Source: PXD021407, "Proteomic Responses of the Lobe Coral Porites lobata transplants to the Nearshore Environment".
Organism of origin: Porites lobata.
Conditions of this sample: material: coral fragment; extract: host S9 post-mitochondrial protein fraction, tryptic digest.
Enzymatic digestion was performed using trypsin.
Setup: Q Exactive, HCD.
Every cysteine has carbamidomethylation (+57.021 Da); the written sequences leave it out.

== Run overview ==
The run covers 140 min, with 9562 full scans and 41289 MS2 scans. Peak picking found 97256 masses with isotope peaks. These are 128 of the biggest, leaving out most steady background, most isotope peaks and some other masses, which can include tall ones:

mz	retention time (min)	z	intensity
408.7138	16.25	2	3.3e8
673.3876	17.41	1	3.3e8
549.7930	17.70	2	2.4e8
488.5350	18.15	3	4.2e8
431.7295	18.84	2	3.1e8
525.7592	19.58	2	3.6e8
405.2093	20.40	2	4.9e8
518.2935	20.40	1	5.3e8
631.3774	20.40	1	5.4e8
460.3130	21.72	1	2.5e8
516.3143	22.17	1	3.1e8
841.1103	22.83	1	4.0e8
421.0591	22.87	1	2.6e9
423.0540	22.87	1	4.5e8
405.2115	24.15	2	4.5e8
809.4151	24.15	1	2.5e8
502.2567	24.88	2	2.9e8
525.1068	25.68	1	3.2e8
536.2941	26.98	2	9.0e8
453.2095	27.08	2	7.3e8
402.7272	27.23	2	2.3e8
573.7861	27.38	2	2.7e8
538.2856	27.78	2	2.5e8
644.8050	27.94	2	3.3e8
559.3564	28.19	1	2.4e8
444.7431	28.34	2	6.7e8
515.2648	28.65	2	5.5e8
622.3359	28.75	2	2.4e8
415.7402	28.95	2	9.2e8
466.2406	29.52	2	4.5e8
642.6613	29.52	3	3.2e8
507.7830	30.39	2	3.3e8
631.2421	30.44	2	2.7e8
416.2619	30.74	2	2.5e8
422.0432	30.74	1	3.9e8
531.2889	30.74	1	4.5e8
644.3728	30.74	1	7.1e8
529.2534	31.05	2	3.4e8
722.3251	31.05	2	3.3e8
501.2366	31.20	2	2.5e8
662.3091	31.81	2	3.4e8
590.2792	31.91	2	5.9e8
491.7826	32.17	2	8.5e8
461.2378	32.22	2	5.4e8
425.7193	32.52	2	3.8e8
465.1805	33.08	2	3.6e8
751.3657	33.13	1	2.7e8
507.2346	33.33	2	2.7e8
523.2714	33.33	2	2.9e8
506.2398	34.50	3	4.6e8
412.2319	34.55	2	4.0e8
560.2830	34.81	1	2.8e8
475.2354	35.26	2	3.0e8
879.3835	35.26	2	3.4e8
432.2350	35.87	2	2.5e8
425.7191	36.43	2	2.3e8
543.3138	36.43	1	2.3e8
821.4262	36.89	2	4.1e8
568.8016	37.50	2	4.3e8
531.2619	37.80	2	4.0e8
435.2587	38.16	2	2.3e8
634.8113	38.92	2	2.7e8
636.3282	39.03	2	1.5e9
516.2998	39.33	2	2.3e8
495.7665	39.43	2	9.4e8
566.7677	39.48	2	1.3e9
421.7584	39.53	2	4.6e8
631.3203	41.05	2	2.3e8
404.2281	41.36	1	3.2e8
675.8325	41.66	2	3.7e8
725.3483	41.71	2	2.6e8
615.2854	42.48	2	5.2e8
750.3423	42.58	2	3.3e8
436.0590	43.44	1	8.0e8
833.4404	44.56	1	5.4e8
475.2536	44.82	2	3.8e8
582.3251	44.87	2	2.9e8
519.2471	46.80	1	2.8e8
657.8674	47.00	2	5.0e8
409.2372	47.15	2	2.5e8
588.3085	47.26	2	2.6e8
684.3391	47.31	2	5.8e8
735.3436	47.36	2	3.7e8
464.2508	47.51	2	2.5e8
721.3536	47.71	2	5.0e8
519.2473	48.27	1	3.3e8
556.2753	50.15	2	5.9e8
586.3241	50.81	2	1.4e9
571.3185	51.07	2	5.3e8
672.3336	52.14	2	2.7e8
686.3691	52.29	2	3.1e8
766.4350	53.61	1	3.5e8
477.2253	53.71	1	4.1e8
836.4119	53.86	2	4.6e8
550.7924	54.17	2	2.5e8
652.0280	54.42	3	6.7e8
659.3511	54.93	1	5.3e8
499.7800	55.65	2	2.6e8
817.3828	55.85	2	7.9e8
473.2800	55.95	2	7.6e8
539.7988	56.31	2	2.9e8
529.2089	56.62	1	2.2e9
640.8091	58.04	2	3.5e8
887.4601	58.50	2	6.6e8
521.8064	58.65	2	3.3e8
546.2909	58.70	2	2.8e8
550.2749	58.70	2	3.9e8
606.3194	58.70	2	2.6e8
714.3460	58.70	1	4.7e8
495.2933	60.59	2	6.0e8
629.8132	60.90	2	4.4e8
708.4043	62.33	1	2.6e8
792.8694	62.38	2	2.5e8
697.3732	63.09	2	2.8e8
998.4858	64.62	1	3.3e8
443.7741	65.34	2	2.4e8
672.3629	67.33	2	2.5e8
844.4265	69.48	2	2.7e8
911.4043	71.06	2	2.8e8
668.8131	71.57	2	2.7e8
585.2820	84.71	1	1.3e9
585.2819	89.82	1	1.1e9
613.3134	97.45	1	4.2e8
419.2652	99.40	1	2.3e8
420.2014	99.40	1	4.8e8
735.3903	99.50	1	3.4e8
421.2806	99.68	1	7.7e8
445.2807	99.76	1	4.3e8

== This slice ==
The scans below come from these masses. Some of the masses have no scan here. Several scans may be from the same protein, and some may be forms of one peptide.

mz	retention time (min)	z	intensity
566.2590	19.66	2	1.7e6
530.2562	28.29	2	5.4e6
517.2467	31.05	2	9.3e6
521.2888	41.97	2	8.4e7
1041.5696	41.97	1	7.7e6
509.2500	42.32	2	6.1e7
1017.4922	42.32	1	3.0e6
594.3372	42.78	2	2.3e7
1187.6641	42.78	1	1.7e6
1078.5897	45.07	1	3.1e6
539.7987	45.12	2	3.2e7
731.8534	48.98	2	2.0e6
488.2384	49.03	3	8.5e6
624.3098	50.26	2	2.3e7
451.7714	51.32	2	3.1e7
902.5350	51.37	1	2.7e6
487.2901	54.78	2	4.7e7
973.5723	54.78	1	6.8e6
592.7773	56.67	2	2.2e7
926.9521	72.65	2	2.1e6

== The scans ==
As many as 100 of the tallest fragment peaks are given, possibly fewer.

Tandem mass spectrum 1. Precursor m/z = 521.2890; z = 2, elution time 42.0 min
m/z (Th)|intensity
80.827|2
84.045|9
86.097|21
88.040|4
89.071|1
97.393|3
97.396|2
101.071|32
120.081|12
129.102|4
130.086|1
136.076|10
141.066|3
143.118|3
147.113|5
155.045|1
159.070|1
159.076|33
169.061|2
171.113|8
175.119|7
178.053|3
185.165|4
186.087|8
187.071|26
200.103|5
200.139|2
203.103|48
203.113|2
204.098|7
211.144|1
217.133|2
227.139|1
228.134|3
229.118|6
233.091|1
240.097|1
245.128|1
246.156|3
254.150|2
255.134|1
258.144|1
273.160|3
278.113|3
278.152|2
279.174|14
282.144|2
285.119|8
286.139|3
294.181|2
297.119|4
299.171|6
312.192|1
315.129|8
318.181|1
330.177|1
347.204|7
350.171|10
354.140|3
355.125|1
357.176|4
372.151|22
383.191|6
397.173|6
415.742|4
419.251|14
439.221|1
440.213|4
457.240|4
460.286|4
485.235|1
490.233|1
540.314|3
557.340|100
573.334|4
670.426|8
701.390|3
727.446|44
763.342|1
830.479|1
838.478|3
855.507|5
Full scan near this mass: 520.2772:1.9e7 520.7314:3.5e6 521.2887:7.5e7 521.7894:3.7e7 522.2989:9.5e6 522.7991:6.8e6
Proposed peptide: DAQGLPLTAR
Confidence: confident, 99%
Close rivals: none
Protein: Thioredoxin domain-containing protein (PLOB_00000674, A0ABN8N4E5)
Peak assignments:
immonium Q-NH3	84.05
immonium L/I	86.10
a1	88.04
immonium Q	101.07
internal GL-CO	143.12
a2	159.08
b2-H2O	169.06
internal GL	171.11
y1	175.12
internal QG	186.09
b2	187.07
internal AQ	200.10
internal LP	211.14
y2	246.16
y5++	279.17
internal PLT-H2O	294.18
b3-H2O	297.12
internal QGL	299.17
internal PLT	312.19
b3	315.13
y3-NH3	330.18
y3	347.20
b4-H2O	354.14
b4-NH3	355.13
b4	372.15
y8-H2O++	419.25
a5	457.24
y4	460.29
b5	485.24
y5-NH3	540.31
y5	557.34
y6	670.43
y7	727.45
y8-NH3	838.48
y8	855.51

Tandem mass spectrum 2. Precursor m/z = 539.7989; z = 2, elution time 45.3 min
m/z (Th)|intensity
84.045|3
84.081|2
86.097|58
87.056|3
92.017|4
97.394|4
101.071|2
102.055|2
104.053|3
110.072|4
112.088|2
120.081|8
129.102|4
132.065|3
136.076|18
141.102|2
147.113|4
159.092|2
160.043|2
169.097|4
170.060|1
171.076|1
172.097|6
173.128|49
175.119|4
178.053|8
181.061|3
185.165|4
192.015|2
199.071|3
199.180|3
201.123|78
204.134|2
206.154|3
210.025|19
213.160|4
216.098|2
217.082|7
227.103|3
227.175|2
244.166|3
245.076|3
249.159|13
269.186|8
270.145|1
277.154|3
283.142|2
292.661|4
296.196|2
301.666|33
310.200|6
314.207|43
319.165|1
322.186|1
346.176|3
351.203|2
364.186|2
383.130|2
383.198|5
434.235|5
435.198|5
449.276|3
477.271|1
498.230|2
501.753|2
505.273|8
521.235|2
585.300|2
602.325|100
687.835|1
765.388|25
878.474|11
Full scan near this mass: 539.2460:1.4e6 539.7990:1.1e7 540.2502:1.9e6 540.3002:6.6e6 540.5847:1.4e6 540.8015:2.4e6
Proposed peptide: SLLYPATTGR
Confidence: confident, 99%
Close rivals: none
Protein: Thioredoxin domain-containing protein (PLOB_00000674, A0ABN8N4E5)
Peak assignments:
immonium L/I	86.10
immonium R-NH3	112.09
immonium Y	136.08
internal PA-CO	141.10
internal PA	169.10
a2	173.13
y1	175.12
internal LL-CO	199.18
b2	201.12
internal LL	227.18
internal LY-CO	249.16
internal PAT	270.15
internal LY	277.15
y6-H2O++	292.66
b3-H2O	296.20
y6++	301.67
b3	314.21
y7++	383.20
y4	434.24
a4	449.28
b4	477.27
y5	505.27
y6-NH3	585.30
y6	602.33
y7	765.39
y8	878.47

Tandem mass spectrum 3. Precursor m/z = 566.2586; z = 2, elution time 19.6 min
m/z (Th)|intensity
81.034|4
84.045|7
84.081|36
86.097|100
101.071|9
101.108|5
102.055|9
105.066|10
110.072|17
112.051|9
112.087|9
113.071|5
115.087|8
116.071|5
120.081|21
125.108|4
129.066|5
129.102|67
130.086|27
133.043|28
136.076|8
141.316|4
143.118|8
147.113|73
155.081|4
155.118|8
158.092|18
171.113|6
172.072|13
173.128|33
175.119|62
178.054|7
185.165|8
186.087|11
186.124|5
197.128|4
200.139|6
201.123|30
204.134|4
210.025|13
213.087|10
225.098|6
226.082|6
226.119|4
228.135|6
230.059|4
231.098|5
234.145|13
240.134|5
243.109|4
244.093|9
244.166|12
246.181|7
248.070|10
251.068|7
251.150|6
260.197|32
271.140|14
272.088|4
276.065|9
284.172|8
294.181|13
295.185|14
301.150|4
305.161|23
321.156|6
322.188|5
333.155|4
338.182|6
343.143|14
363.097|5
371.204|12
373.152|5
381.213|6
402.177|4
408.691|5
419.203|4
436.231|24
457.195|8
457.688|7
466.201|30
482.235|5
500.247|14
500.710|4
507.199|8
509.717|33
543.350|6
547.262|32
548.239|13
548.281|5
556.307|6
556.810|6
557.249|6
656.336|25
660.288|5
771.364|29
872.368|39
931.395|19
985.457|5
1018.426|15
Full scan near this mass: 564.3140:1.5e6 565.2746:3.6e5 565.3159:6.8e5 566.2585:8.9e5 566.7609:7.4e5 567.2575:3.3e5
Proposed peptide: LSCDGVESHK
Confidence: confident, 99%
Close rivals: none
Protein: Thioredoxin domain-containing protein (PLOB_00000674, A0ABN8N4E5)
Peak assignments:
immonium E-H2O	84.05
immonium K-NH3	84.08
immonium L/I	86.10
immonium K	101.11
immonium E	102.06
immonium H	110.07
y1-H2O	129.10
y1-NH3	130.09
immonium C(cam)	133.04
y1	147.11
a2	173.13
b2	201.12
y2	284.17
b3-H2O	343.14
internal SCD	363.10
y3	371.20
y8-H2O++	457.20
y8-NH3++	457.69
y8++	466.20
y4-H2O	482.24
y4	500.25
y9-H2O++	500.71
y9++	509.72
precursor-H2O++	557.25
y6	656.34
y7	771.36
y8	931.40
y9	1018.43

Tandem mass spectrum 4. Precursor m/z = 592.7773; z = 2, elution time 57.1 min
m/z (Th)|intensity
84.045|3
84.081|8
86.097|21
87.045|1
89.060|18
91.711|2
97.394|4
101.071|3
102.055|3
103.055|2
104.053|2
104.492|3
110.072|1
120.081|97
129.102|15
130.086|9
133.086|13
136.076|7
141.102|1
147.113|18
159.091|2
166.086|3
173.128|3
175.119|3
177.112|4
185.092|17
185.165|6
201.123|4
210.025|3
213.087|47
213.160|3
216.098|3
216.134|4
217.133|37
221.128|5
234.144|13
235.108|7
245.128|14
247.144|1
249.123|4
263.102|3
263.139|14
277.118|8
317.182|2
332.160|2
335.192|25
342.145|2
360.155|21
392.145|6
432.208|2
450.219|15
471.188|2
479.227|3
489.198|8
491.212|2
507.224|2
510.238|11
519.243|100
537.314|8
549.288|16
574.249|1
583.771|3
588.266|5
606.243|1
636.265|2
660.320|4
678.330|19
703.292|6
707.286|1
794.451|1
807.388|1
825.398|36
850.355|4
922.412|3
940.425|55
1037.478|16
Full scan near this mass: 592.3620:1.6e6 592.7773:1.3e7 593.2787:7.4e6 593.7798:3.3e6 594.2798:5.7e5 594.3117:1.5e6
Proposed peptide: FPDFEVDTSK
Confidence: confident, 99%
Close rivals: none
Protein: Thioredoxin domain-containing protein (PLOB_00000674, A0ABN8N4E5)
Peak assignments:
immonium E-H2O	84.05
immonium K-NH3	84.08
immonium E	102.06
immonium F	120.08
y1-H2O	129.10
y1-NH3	130.09
y1	147.11
internal PD-CO	185.09
internal PD	213.09
y2-H2O	216.13
a2	217.13
y2	234.14
internal DF-CO	235.11
b2	245.13
internal FE-CO	249.12
internal DF	263.10
internal FE	277.12
y3-H2O	317.18
a3	332.16
y3	335.19
b3-H2O	342.15
b3	360.16
internal DFE	392.15
y4-H2O	432.21
y4	450.22
a4	479.23
internal PDFE	489.20
internal DFEV	491.21
b4	507.22
y9-H2O++	510.24
y9++	519.24
y5	549.29
precursor-H2O++	583.77
internal PDFEV	588.27
b5	636.27
y6-H2O	660.32
y6	678.33
internal PDFEVD	703.29
y7-H2O	807.39
y7	825.40
b7	850.36
y8-H2O	922.41
y8	940.43
y9	1037.48

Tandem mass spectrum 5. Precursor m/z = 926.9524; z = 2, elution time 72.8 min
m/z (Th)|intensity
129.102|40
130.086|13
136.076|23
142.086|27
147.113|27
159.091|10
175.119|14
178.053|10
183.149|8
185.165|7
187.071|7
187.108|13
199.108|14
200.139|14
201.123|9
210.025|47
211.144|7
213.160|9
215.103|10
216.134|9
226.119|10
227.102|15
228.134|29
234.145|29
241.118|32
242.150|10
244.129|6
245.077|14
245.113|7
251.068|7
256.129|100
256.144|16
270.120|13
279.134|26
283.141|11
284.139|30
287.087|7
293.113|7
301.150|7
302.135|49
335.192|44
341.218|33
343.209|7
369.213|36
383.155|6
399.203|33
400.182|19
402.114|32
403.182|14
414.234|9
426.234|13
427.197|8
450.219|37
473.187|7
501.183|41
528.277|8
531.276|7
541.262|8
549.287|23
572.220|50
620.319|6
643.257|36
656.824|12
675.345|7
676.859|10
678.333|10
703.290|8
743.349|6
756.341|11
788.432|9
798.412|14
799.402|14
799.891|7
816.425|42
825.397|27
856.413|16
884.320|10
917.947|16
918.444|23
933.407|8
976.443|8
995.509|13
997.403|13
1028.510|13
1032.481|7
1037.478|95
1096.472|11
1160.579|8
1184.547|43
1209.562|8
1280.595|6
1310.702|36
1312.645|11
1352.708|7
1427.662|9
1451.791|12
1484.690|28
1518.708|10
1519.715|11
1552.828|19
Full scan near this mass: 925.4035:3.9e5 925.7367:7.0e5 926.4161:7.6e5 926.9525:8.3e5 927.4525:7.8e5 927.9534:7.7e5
Against scan 4, the neutral mass is about 668.35 Da heavier. Shared peaks include scan 4's y1, y2, y3, y4, y5, y6, y7 and y9. Moved by the same mass: that scan's b3 to 1028.51 (b9 here), b7 to 1518.71 (b13 here).
Proposed peptide: [Acetyl]-VNLGDKFPDFEVDTSK
Confidence: confident, 99%
Close rivals: none
Protein: Thioredoxin domain-containing protein (PLOB_00000674, A0ABN8N4E5)
Peak assignments:
y1-H2O	129.10
y1-NH3	130.09
b1	142.09
y1	147.11
internal VD-CO	187.11
internal VD	215.10
y2-H2O	216.13
a2	228.13
y2	234.15
internal DK	244.13
b2	256.13
internal GDK	301.15
y3	335.19
a3	341.22
b3	369.21
internal NLGD	400.18
internal VDTS	403.18
internal LGDK	414.23
b4	426.23
y4	450.22
y5-H2O	531.28
b5	541.26
y5	549.29
y11++	656.82
y6	678.33
internal PDFEVD	703.29
a7	788.43
b7-H2O	798.41
b7	816.43
y7	825.40
y15++	856.41
precursor-H2O++	917.95
precursor-NH3++	918.44
b9	1028.51
y9	1037.48
y10	1184.55
y11	1312.65
y12	1427.66
y13	1484.69
b13	1518.71
b13 13C	1519.72

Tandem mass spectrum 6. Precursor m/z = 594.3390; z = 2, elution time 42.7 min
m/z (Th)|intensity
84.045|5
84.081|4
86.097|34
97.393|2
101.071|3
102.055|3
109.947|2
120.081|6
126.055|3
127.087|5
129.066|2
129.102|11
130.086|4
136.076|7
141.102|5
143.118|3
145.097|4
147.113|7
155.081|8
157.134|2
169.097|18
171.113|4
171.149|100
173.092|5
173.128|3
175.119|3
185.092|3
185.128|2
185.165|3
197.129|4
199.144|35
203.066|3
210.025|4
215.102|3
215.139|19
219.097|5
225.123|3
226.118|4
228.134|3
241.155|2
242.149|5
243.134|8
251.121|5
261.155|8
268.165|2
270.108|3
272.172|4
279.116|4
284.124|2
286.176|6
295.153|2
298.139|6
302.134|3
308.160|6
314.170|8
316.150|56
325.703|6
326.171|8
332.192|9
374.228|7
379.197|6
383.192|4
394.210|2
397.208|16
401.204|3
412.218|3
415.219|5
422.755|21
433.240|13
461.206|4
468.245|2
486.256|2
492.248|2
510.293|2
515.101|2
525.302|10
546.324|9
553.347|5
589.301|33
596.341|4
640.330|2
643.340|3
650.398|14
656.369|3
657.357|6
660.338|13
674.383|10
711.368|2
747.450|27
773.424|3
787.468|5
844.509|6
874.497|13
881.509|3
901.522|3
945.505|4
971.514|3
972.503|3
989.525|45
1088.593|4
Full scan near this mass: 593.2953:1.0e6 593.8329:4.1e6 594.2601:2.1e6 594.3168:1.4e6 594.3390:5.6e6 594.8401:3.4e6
Proposed peptide: VVDSLQLTANK
Confidence: probable, 90%
Close rivals: none
Protein: Thioredoxin domain-containing protein (PLOB_00000674, A0ABN8N4E5)
Peak assignments:
immonium Q-NH3	84.05
immonium K-NH3	84.08
immonium L/I	86.10
immonium Q	101.07
y1-H2O	129.10
y1-NH3	130.09
internal TA-CO	145.10
y1	147.11
internal TA-H2O	155.08
a2	171.15
internal TA	173.09
internal LT-H2O	197.13
b2	199.14
internal DS	203.07
internal VD	215.10
internal LT	215.14
internal LQ	242.15
y2	261.16
internal VDS-H2O	284.12
a3	286.18
internal DSL-H2O	298.14
internal VDS	302.13
b3	314.17
internal DSL	316.15
y3	332.19
b4-H2O	383.19
b4	401.20
y4	433.24
y9-H2O++	486.26
y5	546.32
y6-H2O	656.37
y6-NH3	657.36
y6	674.38
y7	787.47
y8	874.50
y9-H2O	971.51
y9-NH3	972.50
y9	989.53
y10	1088.59
Likely co-fragmented peptide: EITALAPPTM[Oxidation]K, 2+, precursor 594.32. Ions: b2 243.13, b4 415.22, y4 492.25, y5 589.30, y6 660.34, y7 773.42, y9 945.51

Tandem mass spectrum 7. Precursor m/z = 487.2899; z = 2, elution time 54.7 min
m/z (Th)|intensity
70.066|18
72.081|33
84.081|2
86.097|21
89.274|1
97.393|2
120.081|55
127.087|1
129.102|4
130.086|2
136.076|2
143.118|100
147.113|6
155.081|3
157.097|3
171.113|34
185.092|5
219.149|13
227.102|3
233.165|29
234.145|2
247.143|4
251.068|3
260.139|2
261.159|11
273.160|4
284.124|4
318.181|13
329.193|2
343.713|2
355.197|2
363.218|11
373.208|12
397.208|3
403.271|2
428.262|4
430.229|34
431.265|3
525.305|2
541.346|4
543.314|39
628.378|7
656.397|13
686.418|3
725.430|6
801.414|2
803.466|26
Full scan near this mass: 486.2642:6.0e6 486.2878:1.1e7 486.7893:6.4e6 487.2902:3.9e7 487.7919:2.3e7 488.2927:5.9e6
Proposed peptide: AVFIIGPEK
Confidence: confident, 99%
Close rivals: none
Protein: Thioredoxin domain-containing protein (PLOB_00000674, A0ABN8N4E5)
Peak assignments:
immonium P	70.07
immonium V	72.08
immonium K-NH3	84.08
immonium L/I	86.10
immonium F	120.08
internal GP-CO	127.09
y1-H2O	129.10
y1-NH3	130.09
a2	143.12
y1	147.11
internal GP	155.08
b2	171.11
internal VF-CO	219.15
internal PE	227.10
internal FI-CO	233.17
internal VF	247.14
internal FI	261.16
internal GPE	284.12
b3	318.18
y3-H2O	355.20
y3	373.21
internal IGPE	397.21
a4	403.27
y4	430.23
b4	431.27
y5-H2O	525.31
y5	543.31
y6	656.40
y7	803.47

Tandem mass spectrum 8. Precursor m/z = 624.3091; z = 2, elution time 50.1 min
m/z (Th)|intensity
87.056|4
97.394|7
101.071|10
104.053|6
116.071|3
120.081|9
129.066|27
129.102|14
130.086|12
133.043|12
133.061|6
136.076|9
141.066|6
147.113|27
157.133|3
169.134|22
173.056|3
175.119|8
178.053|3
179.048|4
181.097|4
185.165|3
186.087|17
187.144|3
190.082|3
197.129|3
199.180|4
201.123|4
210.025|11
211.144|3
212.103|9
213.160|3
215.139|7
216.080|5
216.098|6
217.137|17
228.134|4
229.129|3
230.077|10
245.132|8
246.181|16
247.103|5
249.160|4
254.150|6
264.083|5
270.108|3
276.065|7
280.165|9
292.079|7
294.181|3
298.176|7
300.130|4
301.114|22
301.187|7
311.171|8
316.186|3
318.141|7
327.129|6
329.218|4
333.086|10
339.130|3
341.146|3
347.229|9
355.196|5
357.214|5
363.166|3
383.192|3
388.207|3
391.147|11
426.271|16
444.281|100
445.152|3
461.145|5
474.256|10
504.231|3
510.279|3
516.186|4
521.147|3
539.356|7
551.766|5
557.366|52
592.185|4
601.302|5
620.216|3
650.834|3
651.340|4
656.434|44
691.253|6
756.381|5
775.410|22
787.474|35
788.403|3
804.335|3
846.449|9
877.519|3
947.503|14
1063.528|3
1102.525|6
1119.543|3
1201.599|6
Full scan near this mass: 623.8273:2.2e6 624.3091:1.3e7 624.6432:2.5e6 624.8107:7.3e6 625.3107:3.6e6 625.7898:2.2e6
Proposed peptide: AGGDCMVLPTVK
Confidence: confident, 99%
Close rivals: none
Protein: Thioredoxin domain-containing protein (PLOB_00000674, A0ABN8N4E5)
Peak assignments:
a2	101.07
immonium M	104.05
b2	129.07
y1-H2O	129.10
y1-NH3	130.09
immonium C(cam)	133.04
y1	147.11
internal GD	173.06
internal VL-CO	185.17
b3	186.09
internal TV	201.12
internal LP	211.14
internal VL	213.16
internal GGD	230.08
y2	246.18
internal CM-CO	264.08
internal DC	276.07
internal PTV-H2O	280.17
internal CM	292.08
internal PTV	298.18
b4	301.11
y3-H2O	329.22
internal GDC	333.09
y3	347.23
internal CMV	391.15
y4-H2O	426.27
y4	444.28
b5	461.15
y8++	474.26
internal CMVL	504.23
y5-H2O	539.36
y10-NH3++	551.77
y5	557.37
b6	592.19
y6	656.43
b7	691.25
y7	787.47
b8	804.34
y8	947.50
y10-NH3	1102.53
y10	1119.54

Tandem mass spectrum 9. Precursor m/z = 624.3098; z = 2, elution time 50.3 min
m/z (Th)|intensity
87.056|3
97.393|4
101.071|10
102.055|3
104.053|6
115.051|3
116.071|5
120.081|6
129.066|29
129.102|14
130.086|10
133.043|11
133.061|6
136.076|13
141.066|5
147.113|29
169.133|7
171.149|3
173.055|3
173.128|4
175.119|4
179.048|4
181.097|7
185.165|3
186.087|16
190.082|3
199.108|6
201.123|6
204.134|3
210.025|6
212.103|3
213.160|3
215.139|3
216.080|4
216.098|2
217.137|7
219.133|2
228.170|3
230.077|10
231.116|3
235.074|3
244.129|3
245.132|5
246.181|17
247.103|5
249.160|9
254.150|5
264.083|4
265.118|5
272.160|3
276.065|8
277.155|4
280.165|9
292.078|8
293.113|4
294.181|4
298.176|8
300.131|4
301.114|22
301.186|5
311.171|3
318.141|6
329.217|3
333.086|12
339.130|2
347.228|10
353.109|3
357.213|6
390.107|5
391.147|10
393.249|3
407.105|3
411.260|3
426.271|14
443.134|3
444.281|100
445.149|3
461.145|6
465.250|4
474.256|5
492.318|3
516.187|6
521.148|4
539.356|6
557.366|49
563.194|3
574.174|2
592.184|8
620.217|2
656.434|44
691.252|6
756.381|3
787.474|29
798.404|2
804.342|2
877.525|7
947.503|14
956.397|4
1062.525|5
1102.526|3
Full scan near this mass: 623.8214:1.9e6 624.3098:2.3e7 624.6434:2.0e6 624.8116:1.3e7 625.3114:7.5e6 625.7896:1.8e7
The same precursor as scan 8 and at about the same time. The peaks in common include that scan's y2, y3, y4, y5, y6, y7, y8 and y8++.
Proposed peptide: AGGDCMVLPTVK
Confidence: confident, 99%
Close rivals: none
Protein: Thioredoxin domain-containing protein (PLOB_00000674, A0ABN8N4E5)
Peak assignments:
internal GG-CO	87.06
a2	101.07
immonium M	104.05
internal GG	115.05
b2	129.07
y1-H2O	129.10
y1-NH3	130.09
immonium C(cam)	133.04
y1	147.11
internal GD	173.06
internal TV-CO	173.13
internal PT-H2O	181.10
internal VL-CO	185.17
b3	186.09
internal PT	199.11
internal TV	201.12
internal VL	213.16
y2-H2O	228.17
internal GGD	230.08
internal MV	231.12
y2	246.18
internal CM-CO	264.08
internal DC	276.07
internal PTV-H2O	280.17
internal CM	292.08
internal PTV	298.18
b4	301.11
y3-H2O	329.22
internal GDC	333.09
y3	347.23
internal GGDC	390.11
internal CMV	391.15
internal DCM	407.11
internal VLPT	411.26
y4-H2O	426.27
b5-H2O	443.13
y4	444.28
b5	461.15
y8-H2O++	465.25
y8++	474.26
y5-H2O	539.36
y5	557.37
b6-H2O	574.17
b6	592.18
y6	656.43
b7	691.25
y7	787.47
b8	804.34
y8	947.50
y9	1062.53
y10-NH3	1102.53

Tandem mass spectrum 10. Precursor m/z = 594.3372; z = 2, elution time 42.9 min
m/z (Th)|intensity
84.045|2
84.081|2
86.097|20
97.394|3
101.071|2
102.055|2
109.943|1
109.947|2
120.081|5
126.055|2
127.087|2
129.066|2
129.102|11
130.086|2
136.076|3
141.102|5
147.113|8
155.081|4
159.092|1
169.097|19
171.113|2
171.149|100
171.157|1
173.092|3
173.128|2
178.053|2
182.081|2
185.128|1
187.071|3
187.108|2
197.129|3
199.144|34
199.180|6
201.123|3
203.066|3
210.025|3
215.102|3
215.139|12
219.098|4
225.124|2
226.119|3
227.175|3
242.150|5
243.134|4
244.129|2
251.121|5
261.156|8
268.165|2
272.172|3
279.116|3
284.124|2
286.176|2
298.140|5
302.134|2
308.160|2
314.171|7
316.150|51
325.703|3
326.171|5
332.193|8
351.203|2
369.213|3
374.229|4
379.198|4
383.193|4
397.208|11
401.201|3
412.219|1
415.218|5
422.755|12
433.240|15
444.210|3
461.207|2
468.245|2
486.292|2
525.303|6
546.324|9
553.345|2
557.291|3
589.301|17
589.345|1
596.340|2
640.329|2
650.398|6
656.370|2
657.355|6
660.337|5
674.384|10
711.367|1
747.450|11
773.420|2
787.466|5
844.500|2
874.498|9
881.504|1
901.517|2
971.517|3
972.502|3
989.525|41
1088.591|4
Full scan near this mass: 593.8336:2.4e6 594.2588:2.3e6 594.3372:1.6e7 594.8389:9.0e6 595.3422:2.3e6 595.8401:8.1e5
Same precursor as scan 6 and at about the same time. Recurring here: that scan's y3, y4, y5, y6, y7, y8, y9 and y10.
Proposed peptide: VVDSLQLTANK
Confidence: confident, 99%
Close rivals: none
Protein: Thioredoxin domain-containing protein (PLOB_00000674, A0ABN8N4E5)
Peak assignments:
immonium Q-NH3	84.05
immonium K-NH3	84.08
immonium L/I	86.10
immonium Q	101.07
y1-H2O	129.10
y1-NH3	130.09
y1	147.11
internal TA-H2O	155.08
a2	171.15
internal TA	173.09
internal SL-CO	173.13
internal VD-CO	187.11
internal LT-H2O	197.13
b2	199.14
internal SL	201.12
internal DS	203.07
internal VD	215.10
internal LT	215.14
internal LQ	242.15
y2-NH3	244.13
y2	261.16
internal VDS-H2O	284.12
a3	286.18
internal DSL-H2O	298.14
internal VDS	302.13
b3	314.17
internal DSL	316.15
y3	332.19
b4-H2O	383.19
b4	401.20
internal VDSL	415.22
y4	433.24
internal DSLQ	444.21
y5	546.32
y6-H2O	656.37
y6-NH3	657.36
y6	674.38
y7	787.47
y8	874.50
y9-H2O	971.52
y9-NH3	972.50
y9	989.53
y10	1088.59

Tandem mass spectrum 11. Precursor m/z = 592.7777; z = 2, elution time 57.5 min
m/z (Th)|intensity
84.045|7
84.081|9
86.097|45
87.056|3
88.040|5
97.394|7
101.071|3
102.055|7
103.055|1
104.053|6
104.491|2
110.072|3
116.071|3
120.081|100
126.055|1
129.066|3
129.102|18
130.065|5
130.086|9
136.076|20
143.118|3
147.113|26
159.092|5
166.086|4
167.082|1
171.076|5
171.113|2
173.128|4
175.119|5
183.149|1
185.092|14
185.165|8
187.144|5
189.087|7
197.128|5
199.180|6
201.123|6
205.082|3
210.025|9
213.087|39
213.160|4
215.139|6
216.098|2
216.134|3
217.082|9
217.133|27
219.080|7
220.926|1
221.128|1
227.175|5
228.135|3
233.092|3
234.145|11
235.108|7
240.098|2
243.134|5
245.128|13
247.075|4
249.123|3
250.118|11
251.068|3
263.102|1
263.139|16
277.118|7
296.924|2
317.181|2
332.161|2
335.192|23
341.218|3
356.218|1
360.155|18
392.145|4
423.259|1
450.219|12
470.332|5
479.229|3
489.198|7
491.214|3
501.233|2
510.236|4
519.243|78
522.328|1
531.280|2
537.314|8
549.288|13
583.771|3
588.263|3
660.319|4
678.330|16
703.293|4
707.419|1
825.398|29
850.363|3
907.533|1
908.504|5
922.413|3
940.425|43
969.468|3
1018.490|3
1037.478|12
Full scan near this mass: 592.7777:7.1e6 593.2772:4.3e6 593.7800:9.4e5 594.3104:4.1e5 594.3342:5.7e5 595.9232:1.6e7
The same precursor as scan 4 and at about the same time. Shared peaks include scan 4's y3, y4, y5, y6, y7, y8, y9 and y9++.
Proposed peptide: FPDFEVDTSK
Confidence: confident, 99%
Close rivals: none
Protein: Thioredoxin domain-containing protein (PLOB_00000674, A0ABN8N4E5)
Peak assignments:
immonium E-H2O	84.05
immonium K-NH3	84.08
immonium D	88.04
immonium E	102.06
immonium F	120.08
y1-H2O	129.10
y1-NH3	130.09
y1	147.11
internal TS-H2O	171.08
internal PD-CO	185.09
internal TS	189.09
internal PD	213.09
y2-H2O	216.13
internal DT	217.08
a2	217.13
y2	234.15
internal DF-CO	235.11
b2	245.13
internal FE-CO	249.12
internal DF	263.10
internal FE	277.12
y3-H2O	317.18
a3	332.16
y3	335.19
b3	360.16
internal DFE	392.15
y4	450.22
internal PDFE	489.20
internal DFEV	491.21
y9-H2O++	510.24
y9++	519.24
y5-H2O	531.28
y5	549.29
precursor-H2O++	583.77
internal PDFEV	588.26
y6-H2O	660.32
y6	678.33
internal PDFEVD	703.29
y7	825.40
b7	850.36
y8-H2O	922.41
y8	940.43
y9	1037.48

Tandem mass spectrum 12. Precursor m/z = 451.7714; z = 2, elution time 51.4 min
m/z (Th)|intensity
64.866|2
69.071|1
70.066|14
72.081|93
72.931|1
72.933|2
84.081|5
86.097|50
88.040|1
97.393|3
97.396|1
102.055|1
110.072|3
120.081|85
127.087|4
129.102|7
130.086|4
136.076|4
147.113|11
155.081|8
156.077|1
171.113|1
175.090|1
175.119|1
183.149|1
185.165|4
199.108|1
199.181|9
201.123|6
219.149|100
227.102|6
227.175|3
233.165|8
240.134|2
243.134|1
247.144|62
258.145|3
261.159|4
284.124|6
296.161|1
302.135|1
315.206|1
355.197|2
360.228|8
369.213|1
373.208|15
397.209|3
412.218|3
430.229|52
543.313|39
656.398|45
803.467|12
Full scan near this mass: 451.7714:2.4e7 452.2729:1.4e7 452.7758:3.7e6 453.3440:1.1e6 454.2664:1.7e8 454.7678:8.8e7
Compared with scan 7, this peptide measures about 71.04 Da lighter. The peaks in common include that scan's y1, y3, y4, y5, y6 and y7. Moved by the same mass: scan 7's b3 to 247.14 (b2 here), b4 to 360.23 (b3 here).
Proposed peptide: VFIIGPEK
Confidence: confident, 99%
Close rivals: none
Protein: Thioredoxin domain-containing protein (PLOB_00000674, A0ABN8N4E5)
Peak assignments:
immonium P	70.07
immonium V	72.08
immonium K-NH3	84.08
immonium L/I	86.10
immonium E	102.06
immonium F	120.08
internal GP-CO	127.09
y1-H2O	129.10
y1-NH3	130.09
y1	147.11
internal GP	155.08
internal IG	171.11
internal PE-CO	199.11
internal II-CO	199.18
a2	219.15
internal PE	227.10
internal II	227.18
internal FI-CO	233.17
b2	247.14
y2-H2O	258.15
internal FI	261.16
internal GPE	284.12
y3-H2O	355.20
b3	360.23
y3	373.21
internal IGPE	397.21
y4-H2O	412.22
y4	430.23
y5	543.31
y6	656.40
y7	803.47

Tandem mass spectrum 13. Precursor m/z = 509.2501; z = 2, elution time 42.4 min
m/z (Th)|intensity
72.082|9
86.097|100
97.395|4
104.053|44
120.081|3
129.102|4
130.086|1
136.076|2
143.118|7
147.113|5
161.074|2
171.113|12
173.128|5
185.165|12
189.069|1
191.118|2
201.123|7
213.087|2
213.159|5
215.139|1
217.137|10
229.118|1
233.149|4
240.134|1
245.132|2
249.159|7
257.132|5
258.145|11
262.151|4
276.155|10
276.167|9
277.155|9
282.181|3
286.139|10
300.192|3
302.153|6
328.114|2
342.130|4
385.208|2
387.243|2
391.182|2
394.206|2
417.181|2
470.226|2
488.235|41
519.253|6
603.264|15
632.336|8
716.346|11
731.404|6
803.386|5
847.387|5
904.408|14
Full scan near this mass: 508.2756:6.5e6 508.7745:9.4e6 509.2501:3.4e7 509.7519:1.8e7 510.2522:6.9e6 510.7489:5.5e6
Proposed peptide: LGMIDPDEK
Confidence: confident, 99%
Close rivals: none
Protein: Thioredoxin domain-containing protein (PLOB_00000674, A0ABN8N4E5)
Peak assignments:
immonium L/I	86.10
immonium M	104.05
y1-H2O	129.10
y1-NH3	130.09
a2	143.12
y1	147.11
internal GM-CO	161.07
b2	171.11
internal GM	189.07
internal ID-CO	201.12
internal DP	213.09
internal MI-CO	217.14
internal ID	229.12
internal MI	245.13
y2-H2O	258.15
y2	276.16
b3	302.15
internal DPD	328.11
internal PDE	342.13
y3	391.18
internal GMID	417.18
y4-H2O	470.23
y4	488.24
y5	603.26
y6	716.35
y7	847.39
y8	904.41

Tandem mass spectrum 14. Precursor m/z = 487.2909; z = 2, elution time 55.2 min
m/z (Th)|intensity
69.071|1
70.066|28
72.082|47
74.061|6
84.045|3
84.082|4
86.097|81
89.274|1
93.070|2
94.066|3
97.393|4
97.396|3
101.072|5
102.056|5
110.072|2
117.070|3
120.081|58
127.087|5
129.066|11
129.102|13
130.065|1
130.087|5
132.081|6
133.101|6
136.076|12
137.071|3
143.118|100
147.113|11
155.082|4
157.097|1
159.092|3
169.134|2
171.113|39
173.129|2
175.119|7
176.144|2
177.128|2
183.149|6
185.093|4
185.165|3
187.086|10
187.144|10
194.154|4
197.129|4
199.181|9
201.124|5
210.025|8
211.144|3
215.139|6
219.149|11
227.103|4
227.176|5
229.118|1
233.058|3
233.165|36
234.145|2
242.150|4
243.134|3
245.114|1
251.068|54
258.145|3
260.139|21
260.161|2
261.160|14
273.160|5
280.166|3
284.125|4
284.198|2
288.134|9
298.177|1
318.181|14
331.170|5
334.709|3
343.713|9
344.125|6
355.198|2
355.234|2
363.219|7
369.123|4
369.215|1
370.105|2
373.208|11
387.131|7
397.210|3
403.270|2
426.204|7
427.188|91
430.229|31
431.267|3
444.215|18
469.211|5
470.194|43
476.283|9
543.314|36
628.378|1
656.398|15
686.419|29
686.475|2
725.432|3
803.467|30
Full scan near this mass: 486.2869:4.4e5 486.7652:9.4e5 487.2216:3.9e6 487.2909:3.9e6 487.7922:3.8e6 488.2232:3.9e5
Same precursor as scan 7 and at about the same time. Recurring here: that scan's b3, b4, y1, y3, y4, y5, y6 and y7.
Proposed peptide: AVFIIGPEK
Confidence: confident, 99%
Close rivals: none
Protein: Thioredoxin domain-containing protein (PLOB_00000674, A0ABN8N4E5)
Peak assignments:
immonium P	70.07
immonium V	72.08
immonium E-H2O	84.05
immonium K-NH3	84.08
immonium L/I	86.10
immonium E	102.06
immonium F	120.08
internal GP-CO	127.09
y1-H2O	129.10
y1-NH3	130.09
a2	143.12
y1	147.11
internal GP	155.08
b2	171.11
internal II-CO	199.18
internal PE	227.10
internal II	227.18
internal FI-CO	233.17
y2-H2O	258.15
internal FI	261.16
internal GPE	284.13
internal IIG	284.20
b3	318.18
y3-H2O	355.20
y3	373.21
internal IGPE	397.21
a4	403.27
y4	430.23
b4	431.27
y5	543.31
y6	656.40
y7	803.47

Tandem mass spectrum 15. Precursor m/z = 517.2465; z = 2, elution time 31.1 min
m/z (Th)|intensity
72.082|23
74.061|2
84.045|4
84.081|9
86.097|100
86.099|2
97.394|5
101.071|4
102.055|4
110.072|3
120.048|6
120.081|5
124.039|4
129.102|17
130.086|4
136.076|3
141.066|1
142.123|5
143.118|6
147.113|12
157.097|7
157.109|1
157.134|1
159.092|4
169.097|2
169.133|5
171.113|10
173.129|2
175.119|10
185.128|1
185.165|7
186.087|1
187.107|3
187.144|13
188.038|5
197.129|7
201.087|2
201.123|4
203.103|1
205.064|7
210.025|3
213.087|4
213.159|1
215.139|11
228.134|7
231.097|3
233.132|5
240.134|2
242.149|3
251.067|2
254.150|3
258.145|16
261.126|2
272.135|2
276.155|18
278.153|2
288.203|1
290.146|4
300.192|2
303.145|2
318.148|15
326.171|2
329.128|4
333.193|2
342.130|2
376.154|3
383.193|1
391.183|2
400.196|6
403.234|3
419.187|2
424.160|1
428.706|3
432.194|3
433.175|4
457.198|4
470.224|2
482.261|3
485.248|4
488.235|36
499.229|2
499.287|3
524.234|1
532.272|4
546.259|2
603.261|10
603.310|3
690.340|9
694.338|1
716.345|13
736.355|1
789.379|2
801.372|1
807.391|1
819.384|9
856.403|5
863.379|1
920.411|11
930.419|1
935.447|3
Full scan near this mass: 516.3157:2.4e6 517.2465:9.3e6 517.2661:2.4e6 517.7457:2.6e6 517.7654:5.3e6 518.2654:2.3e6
Compared with scan 13, this peptide measures about 15.99 Da heavier. Shared peaks include scan 13's b2, y1, y2, y3, y4, y5 and y6. Moved by the same mass: that scan's b3 to 318.15, y7 to 863.38.
Proposed peptide: LGM[Oxidation]IDPDEK
Confidence: confident, 99%
Close rivals: none
Protein: Thioredoxin domain-containing protein (PLOB_00000674, A0ABN8N4E5)
Peak assignments:
immonium E-H2O	84.05
immonium K-NH3	84.08
immonium L/I	86.10
immonium E	102.06
y1-H2O	129.10
y1-NH3	130.09
a2	143.12
y1	147.11
b2	171.11
internal GM[Oxidation]	205.06
internal DP	213.09
internal M[Oxidation]I-CO	233.13
b3-CH4SO	254.15
y2-H2O	258.15
internal M[Oxidation]I	261.13
y2	276.16
b3	318.15
internal IDP	326.17
internal PDE	342.13
internal M[Oxidation]ID	376.15
y3	391.18
y7-CH4SO++	400.20
y7++	432.19
internal GM[Oxidation]ID	433.18
y4-H2O	470.22
b5-CH4SO	482.26
precursor-CH4SO++	485.25
y4	488.24
b5	546.26
y5	603.26
b7-CH4SO	694.34
y6	716.35
y8-CH4SO	856.40
y7	863.38

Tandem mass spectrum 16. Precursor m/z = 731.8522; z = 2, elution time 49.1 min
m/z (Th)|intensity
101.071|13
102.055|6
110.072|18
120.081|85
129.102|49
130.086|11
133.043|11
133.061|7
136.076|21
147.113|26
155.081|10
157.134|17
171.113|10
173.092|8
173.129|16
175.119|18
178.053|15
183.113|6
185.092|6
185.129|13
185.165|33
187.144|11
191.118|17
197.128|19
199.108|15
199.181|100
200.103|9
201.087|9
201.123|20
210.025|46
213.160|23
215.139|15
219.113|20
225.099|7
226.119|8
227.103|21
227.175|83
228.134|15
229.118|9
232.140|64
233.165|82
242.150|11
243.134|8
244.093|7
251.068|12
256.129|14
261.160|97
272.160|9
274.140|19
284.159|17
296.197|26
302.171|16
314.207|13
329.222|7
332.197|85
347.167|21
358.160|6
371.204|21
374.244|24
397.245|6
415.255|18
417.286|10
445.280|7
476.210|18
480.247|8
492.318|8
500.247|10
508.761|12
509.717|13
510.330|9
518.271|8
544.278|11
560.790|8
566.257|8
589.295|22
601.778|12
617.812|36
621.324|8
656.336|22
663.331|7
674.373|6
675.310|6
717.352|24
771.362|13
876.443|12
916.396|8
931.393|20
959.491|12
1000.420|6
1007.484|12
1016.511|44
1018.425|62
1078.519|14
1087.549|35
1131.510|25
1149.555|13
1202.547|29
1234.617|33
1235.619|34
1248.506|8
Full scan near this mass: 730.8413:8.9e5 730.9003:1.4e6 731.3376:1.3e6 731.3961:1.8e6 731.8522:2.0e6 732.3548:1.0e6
Relative to scan 3, the neutral mass is about 331.19 Da heavier. The peaks in common include that scan's y1, y3, y4, y6, y7, y8, y9 and y9++.
Proposed peptide: LFALSCDGVESHK
Confidence: confident, 99%
Close rivals: none
Protein: Thioredoxin domain-containing protein (PLOB_00000674, A0ABN8N4E5)
Peak assignments:
immonium E	102.06
immonium H	110.07
immonium F	120.08
y1-H2O	129.10
y1-NH3	130.09
immonium C(cam)	133.04
y1	147.11
a2	233.17
b2	261.16
internal ALS	272.16
b3	332.20
y3	371.20
a4	417.29
b4	445.28
y4	500.25
y9++	509.72
y10++	566.26
y11++	601.78
y6	656.34
y12++	675.31
y7	771.36
y8	931.39
y9-H2O	1000.42
y9	1018.43
y10	1131.51
y11	1202.55

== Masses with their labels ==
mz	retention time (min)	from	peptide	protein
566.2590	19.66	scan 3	LSCDGVESHK	Thioredoxin domain-containing protein (A0ABN8N4E5)
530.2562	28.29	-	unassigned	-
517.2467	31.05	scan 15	LGM[Oxidation]IDPDEK	Thioredoxin domain-containing protein (A0ABN8N4E5)
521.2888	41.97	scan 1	DAQGLPLTAR	Thioredoxin domain-containing protein (A0ABN8N4E5)
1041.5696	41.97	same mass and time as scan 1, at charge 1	DAQGLPLTAR	Thioredoxin domain-containing protein (A0ABN8N4E5)
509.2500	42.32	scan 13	LGMIDPDEK	Thioredoxin domain-containing protein (A0ABN8N4E5)
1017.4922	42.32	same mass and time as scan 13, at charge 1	LGMIDPDEK	Thioredoxin domain-containing protein (A0ABN8N4E5)
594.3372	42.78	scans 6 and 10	VVDSLQLTANK	Thioredoxin domain-containing protein (A0ABN8N4E5)
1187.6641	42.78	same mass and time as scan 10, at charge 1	VVDSLQLTANK	Thioredoxin domain-containing protein (A0ABN8N4E5)
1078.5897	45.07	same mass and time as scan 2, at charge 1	SLLYPATTGR	Thioredoxin domain-containing protein (A0ABN8N4E5)
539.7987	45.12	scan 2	SLLYPATTGR	Thioredoxin domain-containing protein (A0ABN8N4E5)
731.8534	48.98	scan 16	LFALSCDGVESHK	Thioredoxin domain-containing protein (A0ABN8N4E5)
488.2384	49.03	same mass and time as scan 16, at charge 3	LFALSCDGVESHK	Thioredoxin domain-containing protein (A0ABN8N4E5)
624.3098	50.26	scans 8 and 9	AGGDCMVLPTVK	Thioredoxin domain-containing protein (A0ABN8N4E5)
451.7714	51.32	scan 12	VFIIGPEK	Thioredoxin domain-containing protein (A0ABN8N4E5)
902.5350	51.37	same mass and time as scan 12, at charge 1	VFIIGPEK	Thioredoxin domain-containing protein (A0ABN8N4E5)
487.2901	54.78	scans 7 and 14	AVFIIGPEK	Thioredoxin domain-containing protein (A0ABN8N4E5)
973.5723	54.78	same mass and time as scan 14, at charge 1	AVFIIGPEK	Thioredoxin domain-containing protein (A0ABN8N4E5)
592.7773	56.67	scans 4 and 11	FPDFEVDTSK	Thioredoxin domain-containing protein (A0ABN8N4E5)
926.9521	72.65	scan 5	[Acetyl]-VNLGDKFPDFEVDTSK	Thioredoxin domain-containing protein (A0ABN8N4E5)

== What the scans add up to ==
- Scans 1, 2, 3, 4, 5, 6, 7, 8, 9, 10, 11, 12, 13, 14, 15 and 16: 11 peptides of Thioredoxin domain-containing protein (PLOB_00000674, A0ABN8N4E5). These scans cover residues 2-17, 65-77, 112-139, 144-153, 161-171 and 181-192 of its 223 residues.